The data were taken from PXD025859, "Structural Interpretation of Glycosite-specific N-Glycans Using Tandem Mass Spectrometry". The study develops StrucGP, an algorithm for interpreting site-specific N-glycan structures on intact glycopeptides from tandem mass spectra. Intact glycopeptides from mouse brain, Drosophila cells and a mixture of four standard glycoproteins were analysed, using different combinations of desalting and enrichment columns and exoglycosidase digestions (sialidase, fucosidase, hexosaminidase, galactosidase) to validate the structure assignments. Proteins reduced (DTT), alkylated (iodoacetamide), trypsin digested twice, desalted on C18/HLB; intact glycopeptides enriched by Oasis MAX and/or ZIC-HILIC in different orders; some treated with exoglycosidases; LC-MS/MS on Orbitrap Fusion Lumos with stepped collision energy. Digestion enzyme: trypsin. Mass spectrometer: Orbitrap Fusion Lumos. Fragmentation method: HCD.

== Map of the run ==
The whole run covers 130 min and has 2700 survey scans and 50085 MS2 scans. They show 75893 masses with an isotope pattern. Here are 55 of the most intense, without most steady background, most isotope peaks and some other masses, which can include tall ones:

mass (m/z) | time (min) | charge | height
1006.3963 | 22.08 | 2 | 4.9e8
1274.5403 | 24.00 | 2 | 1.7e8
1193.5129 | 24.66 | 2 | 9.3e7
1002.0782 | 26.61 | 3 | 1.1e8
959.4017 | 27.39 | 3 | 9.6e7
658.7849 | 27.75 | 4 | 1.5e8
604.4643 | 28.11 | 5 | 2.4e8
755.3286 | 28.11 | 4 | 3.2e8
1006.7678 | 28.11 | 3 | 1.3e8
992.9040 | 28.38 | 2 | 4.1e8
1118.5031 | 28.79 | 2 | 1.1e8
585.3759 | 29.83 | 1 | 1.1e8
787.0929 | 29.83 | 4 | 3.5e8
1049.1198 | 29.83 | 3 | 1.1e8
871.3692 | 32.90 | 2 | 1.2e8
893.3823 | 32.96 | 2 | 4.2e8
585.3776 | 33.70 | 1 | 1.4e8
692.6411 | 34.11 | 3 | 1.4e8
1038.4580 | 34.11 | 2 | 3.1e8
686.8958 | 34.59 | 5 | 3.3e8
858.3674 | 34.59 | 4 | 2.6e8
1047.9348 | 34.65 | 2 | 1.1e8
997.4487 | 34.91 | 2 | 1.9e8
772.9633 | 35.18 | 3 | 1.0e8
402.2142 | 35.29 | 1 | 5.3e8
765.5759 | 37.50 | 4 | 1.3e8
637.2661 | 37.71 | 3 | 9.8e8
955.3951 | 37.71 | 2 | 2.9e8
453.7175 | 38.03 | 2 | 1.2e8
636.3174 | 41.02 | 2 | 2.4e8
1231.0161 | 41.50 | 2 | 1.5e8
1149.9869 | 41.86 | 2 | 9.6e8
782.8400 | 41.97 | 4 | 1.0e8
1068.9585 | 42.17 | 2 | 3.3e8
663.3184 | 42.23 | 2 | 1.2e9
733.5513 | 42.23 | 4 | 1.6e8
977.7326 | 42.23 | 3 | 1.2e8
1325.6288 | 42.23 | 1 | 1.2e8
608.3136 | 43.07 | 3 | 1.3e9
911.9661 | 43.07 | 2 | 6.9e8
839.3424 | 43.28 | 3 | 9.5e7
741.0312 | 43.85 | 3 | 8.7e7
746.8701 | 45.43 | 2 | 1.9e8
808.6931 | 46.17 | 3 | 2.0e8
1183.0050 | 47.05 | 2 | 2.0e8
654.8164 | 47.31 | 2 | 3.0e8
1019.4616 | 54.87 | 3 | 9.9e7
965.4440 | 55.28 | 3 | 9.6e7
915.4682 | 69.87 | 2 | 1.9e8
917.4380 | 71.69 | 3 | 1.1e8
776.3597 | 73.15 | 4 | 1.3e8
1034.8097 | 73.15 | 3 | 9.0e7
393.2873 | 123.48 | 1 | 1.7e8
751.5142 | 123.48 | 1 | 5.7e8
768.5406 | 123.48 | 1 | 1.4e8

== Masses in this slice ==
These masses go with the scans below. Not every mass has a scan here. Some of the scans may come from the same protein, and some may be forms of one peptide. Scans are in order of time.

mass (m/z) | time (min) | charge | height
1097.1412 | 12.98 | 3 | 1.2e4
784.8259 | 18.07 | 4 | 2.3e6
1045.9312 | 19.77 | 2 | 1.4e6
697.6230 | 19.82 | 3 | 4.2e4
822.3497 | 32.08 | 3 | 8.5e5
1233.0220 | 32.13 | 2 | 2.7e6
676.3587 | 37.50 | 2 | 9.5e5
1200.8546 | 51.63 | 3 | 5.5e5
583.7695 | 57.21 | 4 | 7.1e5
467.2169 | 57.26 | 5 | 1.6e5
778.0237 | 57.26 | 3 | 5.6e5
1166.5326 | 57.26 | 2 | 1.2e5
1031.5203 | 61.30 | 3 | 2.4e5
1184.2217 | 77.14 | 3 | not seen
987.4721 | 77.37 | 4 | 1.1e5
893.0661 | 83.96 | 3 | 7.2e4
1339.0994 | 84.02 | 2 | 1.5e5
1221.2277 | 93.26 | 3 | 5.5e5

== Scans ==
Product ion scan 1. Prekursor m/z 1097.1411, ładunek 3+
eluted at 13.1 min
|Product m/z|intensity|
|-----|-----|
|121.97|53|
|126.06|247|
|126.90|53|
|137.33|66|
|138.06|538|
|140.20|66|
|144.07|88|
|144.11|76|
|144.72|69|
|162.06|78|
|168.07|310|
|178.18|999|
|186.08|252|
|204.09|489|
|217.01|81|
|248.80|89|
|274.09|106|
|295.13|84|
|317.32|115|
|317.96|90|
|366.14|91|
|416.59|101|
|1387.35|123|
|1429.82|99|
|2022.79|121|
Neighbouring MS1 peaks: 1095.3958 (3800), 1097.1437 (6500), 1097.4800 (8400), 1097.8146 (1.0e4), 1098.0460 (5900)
First choice: none found

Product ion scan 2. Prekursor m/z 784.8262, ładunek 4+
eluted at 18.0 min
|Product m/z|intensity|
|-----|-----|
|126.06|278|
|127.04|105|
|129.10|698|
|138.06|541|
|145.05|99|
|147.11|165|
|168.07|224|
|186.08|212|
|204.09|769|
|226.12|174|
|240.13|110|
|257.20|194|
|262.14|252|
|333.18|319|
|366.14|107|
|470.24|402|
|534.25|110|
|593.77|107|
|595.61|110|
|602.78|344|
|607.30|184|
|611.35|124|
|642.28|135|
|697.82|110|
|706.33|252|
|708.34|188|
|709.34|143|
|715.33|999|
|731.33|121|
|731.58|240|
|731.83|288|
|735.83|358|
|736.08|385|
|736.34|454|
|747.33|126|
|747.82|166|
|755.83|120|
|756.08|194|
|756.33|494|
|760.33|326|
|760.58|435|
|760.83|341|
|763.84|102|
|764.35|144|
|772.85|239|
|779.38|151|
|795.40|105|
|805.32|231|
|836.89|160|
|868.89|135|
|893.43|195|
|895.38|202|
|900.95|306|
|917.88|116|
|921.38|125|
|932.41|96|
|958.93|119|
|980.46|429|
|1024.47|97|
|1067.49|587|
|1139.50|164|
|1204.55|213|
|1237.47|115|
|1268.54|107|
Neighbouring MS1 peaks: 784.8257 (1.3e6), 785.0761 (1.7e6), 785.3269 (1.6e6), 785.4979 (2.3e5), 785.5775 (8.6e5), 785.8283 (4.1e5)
First choice: no reliable match

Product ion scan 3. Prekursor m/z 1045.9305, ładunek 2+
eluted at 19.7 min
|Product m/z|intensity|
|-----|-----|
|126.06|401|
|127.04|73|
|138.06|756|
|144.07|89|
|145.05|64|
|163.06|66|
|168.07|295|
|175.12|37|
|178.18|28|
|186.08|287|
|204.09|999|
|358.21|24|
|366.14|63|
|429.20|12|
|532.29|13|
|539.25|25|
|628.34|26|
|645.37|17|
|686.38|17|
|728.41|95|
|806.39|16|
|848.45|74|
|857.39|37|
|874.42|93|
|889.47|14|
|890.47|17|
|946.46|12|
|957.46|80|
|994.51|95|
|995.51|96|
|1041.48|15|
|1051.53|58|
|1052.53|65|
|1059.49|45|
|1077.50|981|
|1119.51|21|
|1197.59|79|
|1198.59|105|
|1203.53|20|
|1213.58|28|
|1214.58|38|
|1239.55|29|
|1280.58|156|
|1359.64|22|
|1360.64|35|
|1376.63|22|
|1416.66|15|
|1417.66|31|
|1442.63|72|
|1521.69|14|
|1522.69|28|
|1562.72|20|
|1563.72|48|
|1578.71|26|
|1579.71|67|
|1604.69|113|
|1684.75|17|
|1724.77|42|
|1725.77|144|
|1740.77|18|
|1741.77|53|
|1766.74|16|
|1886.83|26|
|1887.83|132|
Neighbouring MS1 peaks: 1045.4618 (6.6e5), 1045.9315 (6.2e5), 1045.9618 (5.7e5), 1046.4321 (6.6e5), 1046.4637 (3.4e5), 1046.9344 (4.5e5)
First choice: MPN[Glycan:HexNAc2Hex5]GTQAR
ID confidence: good, 90%
Source protein: Sushi domain-containing protein 2 (Susd2, Q9DBX3)
What each peak is:
ox HexNAc fragment: 138.06
ox HexNAc fragment: 144.07
ox HexNAc-2H2O: 168.07
y1: 175.12
ox HexNAc-H2O: 186.08
ox HexNAc: 204.09
ox HexHexNAc: 366.14
y5: 532.29
Y1++: 539.25
Y0: 874.42
Y1: 1077.50
Y2: 1280.58
Y3: 1442.63
Y4: 1604.69
Y5: 1766.74

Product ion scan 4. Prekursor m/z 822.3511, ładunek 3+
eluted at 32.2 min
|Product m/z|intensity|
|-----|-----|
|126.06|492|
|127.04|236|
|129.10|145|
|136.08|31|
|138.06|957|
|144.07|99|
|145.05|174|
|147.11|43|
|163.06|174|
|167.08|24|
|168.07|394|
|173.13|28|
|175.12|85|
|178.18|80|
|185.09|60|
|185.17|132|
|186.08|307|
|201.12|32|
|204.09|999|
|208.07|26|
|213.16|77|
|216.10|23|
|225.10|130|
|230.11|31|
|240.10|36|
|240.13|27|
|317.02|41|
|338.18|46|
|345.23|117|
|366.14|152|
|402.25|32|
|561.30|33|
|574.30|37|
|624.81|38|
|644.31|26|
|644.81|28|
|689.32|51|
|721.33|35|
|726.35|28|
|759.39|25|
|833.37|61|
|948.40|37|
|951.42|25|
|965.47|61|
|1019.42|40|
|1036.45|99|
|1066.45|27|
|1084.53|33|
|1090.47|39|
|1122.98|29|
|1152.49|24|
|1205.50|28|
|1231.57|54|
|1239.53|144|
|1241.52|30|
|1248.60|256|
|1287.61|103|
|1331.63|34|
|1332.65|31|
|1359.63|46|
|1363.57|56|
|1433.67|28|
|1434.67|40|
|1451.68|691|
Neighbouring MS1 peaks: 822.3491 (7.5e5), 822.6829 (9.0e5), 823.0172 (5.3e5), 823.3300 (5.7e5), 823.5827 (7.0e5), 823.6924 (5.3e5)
First choice: IVSNNC[Carbamidomethyl]TDGLR with an N-glycan of composition HexNAc2Hex5 (+1216.423 Da) (unlocalised)
ID confidence: good, 90%
Source protein: VPS10 domain-containing receptor SorCS3 (Sorcs3, Q8VI51)
What each peak is:
ox HexNAc fragment: 138.06
ox HexNAc fragment: 144.07
ox HexNAc-2H2O: 168.07
y1: 175.12
a2: 185.17
ox HexNAc-H2O: 186.08
ox HexNAc: 204.09
b2: 213.16
y3: 345.23
ox HexHexNAc: 366.14
y5: 561.30
Y0++: 624.81
y6: 721.33
Y1++: 726.35
y9-NH3: 1019.42
y9: 1036.45
Y0: 1248.60
Y1: 1451.68

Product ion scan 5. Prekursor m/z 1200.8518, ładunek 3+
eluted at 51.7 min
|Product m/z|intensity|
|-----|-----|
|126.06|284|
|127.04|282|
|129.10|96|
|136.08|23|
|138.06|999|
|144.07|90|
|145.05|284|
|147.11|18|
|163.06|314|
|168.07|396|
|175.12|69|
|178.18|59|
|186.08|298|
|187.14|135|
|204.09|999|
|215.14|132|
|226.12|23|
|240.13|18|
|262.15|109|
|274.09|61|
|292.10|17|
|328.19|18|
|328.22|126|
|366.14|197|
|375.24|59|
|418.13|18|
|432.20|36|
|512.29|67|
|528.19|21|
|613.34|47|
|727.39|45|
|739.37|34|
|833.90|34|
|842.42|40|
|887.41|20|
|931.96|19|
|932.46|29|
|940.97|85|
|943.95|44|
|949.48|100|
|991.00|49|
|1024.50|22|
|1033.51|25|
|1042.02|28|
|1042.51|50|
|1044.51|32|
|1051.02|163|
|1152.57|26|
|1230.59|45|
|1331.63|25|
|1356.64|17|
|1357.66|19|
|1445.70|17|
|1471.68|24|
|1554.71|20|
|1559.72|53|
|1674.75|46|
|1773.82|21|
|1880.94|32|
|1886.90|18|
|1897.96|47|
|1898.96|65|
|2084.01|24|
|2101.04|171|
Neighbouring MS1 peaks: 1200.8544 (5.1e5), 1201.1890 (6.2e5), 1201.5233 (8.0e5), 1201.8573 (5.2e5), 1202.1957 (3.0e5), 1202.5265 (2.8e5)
First choice: TILVDNNTWNNTHISR, glycosylated (about 1703 Da of glycan, composition uncertain)
ID confidence: good, 90%
Source protein: Dolichyl-diphosphooligosaccharide--protein glycosyltransferase subunit STT3A (Stt3a, P46978)
What each peak is:
ox HexNAc fragment: 138.06
ox HexNAc fragment: 144.07
ox HexNAc-2H2O: 168.07
y1: 175.12
ox HexNAc-H2O: 186.08
a2: 187.14
ox HexNAc: 204.09
b2: 215.14
y2: 262.15
int LVD: 328.19
b3: 328.22
ox HexHexNAc: 366.14
y3: 375.24
y4: 512.29
ox Hex2HexNAc: 528.19
y5: 613.34
y6: 727.39
y14-NH3++: 833.90
y14++: 842.42
Y0++: 949.48
Y1++: 1051.02
y11: 1356.64
y12: 1471.68
Y0: 1897.96
Y0 iso1: 1898.96
Y1: 2101.04

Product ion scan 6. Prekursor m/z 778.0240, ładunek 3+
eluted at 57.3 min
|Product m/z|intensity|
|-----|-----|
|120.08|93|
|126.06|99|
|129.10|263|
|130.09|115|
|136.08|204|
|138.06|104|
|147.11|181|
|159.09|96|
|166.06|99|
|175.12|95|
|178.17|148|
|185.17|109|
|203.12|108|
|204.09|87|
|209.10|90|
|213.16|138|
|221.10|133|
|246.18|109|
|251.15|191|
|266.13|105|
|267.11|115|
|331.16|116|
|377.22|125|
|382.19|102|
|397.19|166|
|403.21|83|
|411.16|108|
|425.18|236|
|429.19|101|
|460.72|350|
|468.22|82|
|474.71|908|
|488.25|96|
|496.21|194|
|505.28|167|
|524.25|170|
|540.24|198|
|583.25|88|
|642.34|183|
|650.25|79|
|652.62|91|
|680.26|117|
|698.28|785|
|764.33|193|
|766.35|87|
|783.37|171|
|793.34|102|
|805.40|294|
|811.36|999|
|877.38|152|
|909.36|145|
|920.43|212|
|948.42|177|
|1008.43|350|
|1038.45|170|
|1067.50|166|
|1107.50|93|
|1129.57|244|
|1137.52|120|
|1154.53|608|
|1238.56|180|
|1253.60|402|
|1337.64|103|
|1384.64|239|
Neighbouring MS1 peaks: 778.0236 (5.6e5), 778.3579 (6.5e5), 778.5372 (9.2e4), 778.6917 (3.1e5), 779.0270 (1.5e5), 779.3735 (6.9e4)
First choice: ASEHASDIHMVSFDYHQMVK
ID confidence: firm, 99%
Source protein: Synaptojanin-1 (Synj1, Q8CHC4)
What each peak is:
imm F: 120.08
y1-H2O: 129.10
y1-NH3: 130.09
imm Y: 136.08
y1: 147.11
b4-H2O++: 204.09
int HA: 209.10
y2: 246.18
int IH: 251.15
int HQ: 266.13
int EH: 267.11
y3: 377.22
int IHM: 382.19
a4: 397.19
y6++: 403.21
int HASD: 411.16
b4: 425.18
int YHQ: 429.19
y7++: 460.72
a5: 468.22
b9++: 474.71
y4-NH3: 488.25
b5: 496.21
y4: 505.28
b10++: 540.24
b6: 583.25
y5: 642.34
b7-H2O: 680.26
b7: 698.28
b14++: 764.33
a8: 783.37
b8-H2O: 793.34
y6: 805.40
b8: 811.36
y7: 920.43
b9: 948.42
y8: 1067.50
y9: 1154.53
y10: 1253.60
y11: 1384.64

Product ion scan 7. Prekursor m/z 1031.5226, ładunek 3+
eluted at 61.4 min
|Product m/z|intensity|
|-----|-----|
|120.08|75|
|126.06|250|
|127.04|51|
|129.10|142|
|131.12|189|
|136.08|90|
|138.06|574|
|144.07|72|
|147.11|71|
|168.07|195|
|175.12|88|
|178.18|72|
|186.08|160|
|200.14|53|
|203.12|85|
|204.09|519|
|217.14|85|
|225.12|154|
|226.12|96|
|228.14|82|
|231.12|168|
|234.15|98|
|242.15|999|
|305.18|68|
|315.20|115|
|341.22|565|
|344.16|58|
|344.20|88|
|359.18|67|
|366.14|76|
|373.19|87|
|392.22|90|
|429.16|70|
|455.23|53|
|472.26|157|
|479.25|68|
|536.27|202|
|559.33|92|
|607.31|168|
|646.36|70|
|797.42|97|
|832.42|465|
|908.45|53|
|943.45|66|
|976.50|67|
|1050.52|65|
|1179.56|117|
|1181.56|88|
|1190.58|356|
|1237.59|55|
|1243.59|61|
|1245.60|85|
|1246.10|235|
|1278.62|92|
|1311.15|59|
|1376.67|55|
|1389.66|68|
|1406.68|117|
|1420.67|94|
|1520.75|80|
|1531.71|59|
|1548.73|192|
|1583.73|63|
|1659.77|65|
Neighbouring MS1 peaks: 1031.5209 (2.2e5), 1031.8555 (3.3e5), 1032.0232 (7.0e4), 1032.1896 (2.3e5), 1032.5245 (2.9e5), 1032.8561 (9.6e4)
First choice: LQVMIQPSEDIVRPENGPEQPQAGSSASK
ID confidence: firm, 99%
Source protein: Sodium- and chloride-dependent GABA transporter 1 (Slc6a1, P31648)
What each peak is:
y1-H2O: 129.10
y1: 147.11
int QV-CO: 200.14
int VM-CO: 203.12
b2-NH3: 225.12
int QP: 226.12
int QV: 228.14
int VM: 231.12
y2: 234.15
b2: 242.15
y3: 305.18
b3: 341.22
int QAGS: 344.16
int VMI: 344.20
int QVM: 359.18
int MIQ: 373.19
y4: 392.22
int PSED: 429.16
b4-NH3: 455.23
b4: 472.26
y5: 479.25
y6: 536.27
y7: 607.31
y9: 832.42
y10-NH3: 943.45
y19++: 976.50
y23-H2O++: 1181.56
y23++: 1190.58
y13: 1243.59
y24-H2O++: 1245.60
y24-NH3++: 1246.10
y25++: 1311.15
y26++: 1376.67
y16: 1583.73

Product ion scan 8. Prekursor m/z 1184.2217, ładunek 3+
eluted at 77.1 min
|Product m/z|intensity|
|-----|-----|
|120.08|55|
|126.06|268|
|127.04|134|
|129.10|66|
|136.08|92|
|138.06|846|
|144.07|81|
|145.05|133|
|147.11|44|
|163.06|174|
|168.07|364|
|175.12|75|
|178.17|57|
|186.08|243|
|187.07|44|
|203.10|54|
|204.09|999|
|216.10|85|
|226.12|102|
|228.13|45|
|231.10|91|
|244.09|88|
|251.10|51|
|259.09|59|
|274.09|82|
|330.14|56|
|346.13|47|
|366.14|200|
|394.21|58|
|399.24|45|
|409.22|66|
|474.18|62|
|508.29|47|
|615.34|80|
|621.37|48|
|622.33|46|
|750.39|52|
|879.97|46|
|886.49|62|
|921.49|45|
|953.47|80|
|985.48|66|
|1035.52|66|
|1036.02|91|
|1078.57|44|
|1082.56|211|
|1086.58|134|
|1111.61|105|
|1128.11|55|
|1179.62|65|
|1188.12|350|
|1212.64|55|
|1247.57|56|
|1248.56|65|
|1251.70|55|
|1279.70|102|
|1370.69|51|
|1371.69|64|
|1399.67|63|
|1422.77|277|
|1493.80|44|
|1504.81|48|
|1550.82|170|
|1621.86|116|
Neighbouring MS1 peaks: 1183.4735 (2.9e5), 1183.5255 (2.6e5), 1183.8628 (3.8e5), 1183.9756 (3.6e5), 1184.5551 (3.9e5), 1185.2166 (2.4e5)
First choice: LNVSHAGAPLGEEYILVFSR carrying about 1379 Da of N-glycan of unsettled composition
ID confidence: good, 90%
Source protein: Protein O-linked-mannose beta-1,4-N-acetylglucosaminyltransferase 2 (Pomgnt2, Q8BW41)
What each peak is:
imm F: 120.08
imm Y: 136.08
ox HexNAc fragment: 138.06
ox HexNAc fragment: 144.07
ox HexNAc-2H2O: 168.07
y1: 175.12
ox HexNAc-H2O: 186.08
int GE: 187.07
ox HexNAc: 204.09
int GAP: 226.12
b2: 228.13
int EE-CO: 231.10
int EE: 259.09
ox HexHexNAc: 366.14
y3: 409.22
y4: 508.29
y5: 621.37
b6: 622.33
b8: 750.39
y16++: 879.97
Y0++: 1086.58
Y1++: 1188.12
y10: 1212.64
Y3++: 1370.69
y12: 1422.77
y13: 1493.80
y14: 1550.82
y15: 1621.86

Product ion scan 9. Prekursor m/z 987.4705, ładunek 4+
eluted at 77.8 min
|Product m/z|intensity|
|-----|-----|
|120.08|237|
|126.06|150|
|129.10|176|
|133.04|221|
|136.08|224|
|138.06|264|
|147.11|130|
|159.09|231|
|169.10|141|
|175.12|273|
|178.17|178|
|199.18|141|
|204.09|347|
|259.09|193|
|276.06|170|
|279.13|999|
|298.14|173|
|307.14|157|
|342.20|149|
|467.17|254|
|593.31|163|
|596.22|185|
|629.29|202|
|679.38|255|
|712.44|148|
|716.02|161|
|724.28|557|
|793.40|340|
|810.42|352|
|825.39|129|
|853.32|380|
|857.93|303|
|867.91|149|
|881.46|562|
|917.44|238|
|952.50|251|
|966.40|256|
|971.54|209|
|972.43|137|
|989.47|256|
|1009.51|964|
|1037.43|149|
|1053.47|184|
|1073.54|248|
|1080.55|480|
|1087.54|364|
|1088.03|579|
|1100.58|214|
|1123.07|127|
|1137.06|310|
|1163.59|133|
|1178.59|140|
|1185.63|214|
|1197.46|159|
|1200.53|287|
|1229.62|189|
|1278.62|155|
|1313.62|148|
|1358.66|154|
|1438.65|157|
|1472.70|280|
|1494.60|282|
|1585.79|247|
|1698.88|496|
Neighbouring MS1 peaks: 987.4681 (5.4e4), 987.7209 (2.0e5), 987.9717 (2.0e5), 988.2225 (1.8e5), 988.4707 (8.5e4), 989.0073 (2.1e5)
First choice: IRDEDKESTFGYVHGVSGPVVTAC[Carbamidomethyl]DM[Oxidation]AGAAMYELVR
ID confidence: good, 90%
Source protein: V-type proton ATPase catalytic subunit A (Atp6v1a, P50516)
What each peak is:
imm F: 120.08
imm C(cam): 133.04
imm Y: 136.08
y1: 175.12
b5: 629.29
y5: 679.38
y6-NH3: 793.40
y6: 810.42
b15++: 867.91
y7: 881.46
b16++: 917.44
y8: 952.50
b18++: 989.47
y9: 1009.51
y10: 1080.55
b20++: 1087.54
b20++ iso1: 1088.03
b21++: 1137.06
y11-CH4SO: 1163.59
b22-H2O++: 1178.59
y12-CH4SO: 1278.62
y13-CH4SO: 1438.65
Probable second peptide in the scan: LLDPPEC[Carbamidomethyl]GNGFIETGEEC[Carbamidomethyl]DC[Carbamidomethyl]GTPAEC[Carbamidomethyl]ALEGAEC[Carbamidomethyl]C[Carbamidomethyl]K, charge 4, m/z 987.16; its peaks: y1 147.11, y2 307.14, b3 342.20, y3 467.17, y4 596.22, y6 724.28, y7 853.32, y8 966.40, y9 1037.43, b10 1053.47, b11 1200.53, b12 1313.62, y13 1494.60

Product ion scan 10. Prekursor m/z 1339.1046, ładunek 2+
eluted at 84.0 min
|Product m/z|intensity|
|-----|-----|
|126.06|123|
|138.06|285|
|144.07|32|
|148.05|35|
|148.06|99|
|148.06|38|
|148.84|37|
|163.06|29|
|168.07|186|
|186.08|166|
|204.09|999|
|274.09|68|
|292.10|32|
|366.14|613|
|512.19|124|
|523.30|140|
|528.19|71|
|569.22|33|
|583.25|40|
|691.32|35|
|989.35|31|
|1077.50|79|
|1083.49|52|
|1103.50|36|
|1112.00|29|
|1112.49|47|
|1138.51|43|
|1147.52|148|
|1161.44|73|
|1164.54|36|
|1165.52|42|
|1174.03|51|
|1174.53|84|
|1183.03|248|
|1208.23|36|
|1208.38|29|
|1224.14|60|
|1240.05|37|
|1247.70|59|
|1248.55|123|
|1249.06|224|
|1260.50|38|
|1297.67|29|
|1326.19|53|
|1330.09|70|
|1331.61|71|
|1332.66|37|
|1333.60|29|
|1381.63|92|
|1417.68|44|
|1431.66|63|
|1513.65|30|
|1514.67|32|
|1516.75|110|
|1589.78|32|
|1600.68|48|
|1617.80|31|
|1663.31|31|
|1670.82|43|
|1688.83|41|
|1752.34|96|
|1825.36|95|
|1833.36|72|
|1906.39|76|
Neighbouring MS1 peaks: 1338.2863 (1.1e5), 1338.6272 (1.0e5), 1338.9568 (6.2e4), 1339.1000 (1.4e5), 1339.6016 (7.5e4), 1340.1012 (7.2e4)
First choice: ESTFGYVHGVSGPVVTAC[Carbamidomethyl]DMAGAAMY
ID confidence: good, 90%
Source protein: V-type proton ATPase catalytic subunit A (Atp6v1a, P50516)
What each peak is:
y6: 583.25
y9: 989.35
b10: 1077.50
b21++: 1083.49
b22++: 1112.00
b22++ iso1: 1112.49
b23-H2O++: 1138.51
b23++: 1147.52
y11: 1161.44
b11: 1164.54
b24-H2O++: 1174.03
b24-H2O++ iso1: 1174.53
b24++: 1183.03
b25++: 1248.55
b25++ iso1: 1249.06
y12: 1260.50
precursor-H2O++: 1330.09
b14: 1417.68
y15: 1513.65
b15: 1516.75
y16: 1600.68
b16: 1617.80
b17-H2O: 1670.82
b17: 1688.83

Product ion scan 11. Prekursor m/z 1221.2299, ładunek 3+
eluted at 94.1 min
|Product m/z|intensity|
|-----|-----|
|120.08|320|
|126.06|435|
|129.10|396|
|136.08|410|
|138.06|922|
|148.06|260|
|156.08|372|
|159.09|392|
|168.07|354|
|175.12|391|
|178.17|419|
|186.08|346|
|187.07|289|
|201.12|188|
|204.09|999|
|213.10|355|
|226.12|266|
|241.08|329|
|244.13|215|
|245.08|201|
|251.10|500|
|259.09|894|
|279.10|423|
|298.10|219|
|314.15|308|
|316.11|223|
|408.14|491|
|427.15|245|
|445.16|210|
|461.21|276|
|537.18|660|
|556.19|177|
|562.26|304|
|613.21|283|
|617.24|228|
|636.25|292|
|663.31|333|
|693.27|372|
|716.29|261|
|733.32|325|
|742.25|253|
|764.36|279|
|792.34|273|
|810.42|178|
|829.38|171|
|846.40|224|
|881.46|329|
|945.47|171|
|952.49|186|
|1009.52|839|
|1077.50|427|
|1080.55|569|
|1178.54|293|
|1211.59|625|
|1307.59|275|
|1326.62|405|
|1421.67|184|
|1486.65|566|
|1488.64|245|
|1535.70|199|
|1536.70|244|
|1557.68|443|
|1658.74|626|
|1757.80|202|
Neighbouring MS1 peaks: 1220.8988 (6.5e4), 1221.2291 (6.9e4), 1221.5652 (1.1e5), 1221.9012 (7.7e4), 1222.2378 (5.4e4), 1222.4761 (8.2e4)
Compared with scan 9, the neutral mass is about 285.19 Da lighter. Shared peaks include scan 9's y1, y6, y7, y8, y9 and y10.
First choice: DEDKESTFGYVHGVSGPVVTAC[Carbamidomethyl]DMAGAAMYELVR
ID confidence: good, 90%
Source protein: V-type proton ATPase catalytic subunit A (Atp6v1a, P50516)
What each peak is:
imm F: 120.08
imm Y: 136.08
y1: 175.12
int GVS-H2O: 226.12
int GVS: 244.13
b2: 245.08
b5: 617.24
b13++: 733.32
y6: 810.42
y7: 881.46
y8: 952.49
y9: 1009.52
y10: 1080.55
y11: 1211.59
y12: 1326.62
y13: 1486.65
y14: 1557.68
y15: 1658.74
y16: 1757.80

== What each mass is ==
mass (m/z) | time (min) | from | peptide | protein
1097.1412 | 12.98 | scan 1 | unknown | -
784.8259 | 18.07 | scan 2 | unknown | -
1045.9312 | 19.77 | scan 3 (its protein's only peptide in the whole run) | MPN[Glycan:HexNAc2Hex5]GTQAR | Susd2 (rests on one peptide)
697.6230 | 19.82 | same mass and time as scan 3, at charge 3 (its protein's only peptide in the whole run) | MPN[Glycan:HexNAc2Hex5]GTQAR | Susd2 (rests on one peptide)
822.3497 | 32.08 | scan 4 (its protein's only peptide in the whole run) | IVSNNC[Carbamidomethyl]TDGLR and an N-glycan of composition HexNAc2Hex5 (+1216.423 Da), position not fixed by the fragments | Sorcs3 (rests on one peptide)
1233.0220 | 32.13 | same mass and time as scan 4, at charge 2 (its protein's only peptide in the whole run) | IVSNNC[Carbamidomethyl]TDGLR plus an N-glycan of composition HexNAc2Hex5 (+1216.423 Da), site not determined | Sorcs3 (rests on one peptide)
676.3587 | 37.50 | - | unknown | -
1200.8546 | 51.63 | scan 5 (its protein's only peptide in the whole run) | TILVDNNTWNNTHISR plus an N-glycan near 1703 Da; its composition is open | Stt3a (rests on one peptide)
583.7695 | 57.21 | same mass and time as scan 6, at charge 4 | ASEHASDIHMVSFDYHQMVK | Synj1
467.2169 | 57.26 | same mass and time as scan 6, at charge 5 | ASEHASDIHMVSFDYHQMVK | Synj1
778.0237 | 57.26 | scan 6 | ASEHASDIHMVSFDYHQMVK | Synj1
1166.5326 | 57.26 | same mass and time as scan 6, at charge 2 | ASEHASDIHMVSFDYHQMVK | Synj1
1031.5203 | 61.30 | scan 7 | LQVMIQPSEDIVRPENGPEQPQAGSSASK | Slc6a1
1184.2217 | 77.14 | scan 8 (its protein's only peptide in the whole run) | LNVSHAGAPLGEEYILVFSR carrying about 1379 Da of N-glycan of unsettled composition | Pomgnt2 (rests on one peptide)
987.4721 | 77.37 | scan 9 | IRDEDKESTFGYVHGVSGPVVTAC[Carbamidomethyl]DM[Oxidation]AGAAMYELVR | Atp6v1a
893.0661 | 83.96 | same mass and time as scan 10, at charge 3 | ESTFGYVHGVSGPVVTAC[Carbamidomethyl]DMAGAAMY | Atp6v1a
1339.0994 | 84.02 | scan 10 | ESTFGYVHGVSGPVVTAC[Carbamidomethyl]DMAGAAMY | Atp6v1a
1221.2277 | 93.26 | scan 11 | DEDKESTFGYVHGVSGPVVTAC[Carbamidomethyl]DMAGAAMYELVR | Atp6v1a

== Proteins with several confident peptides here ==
- Scans 9, 10 and 11: 3 peptides of V-type proton ATPase catalytic subunit A (Atp6v1a, P50516). These scans cover residues 9-44 of its 617 residues.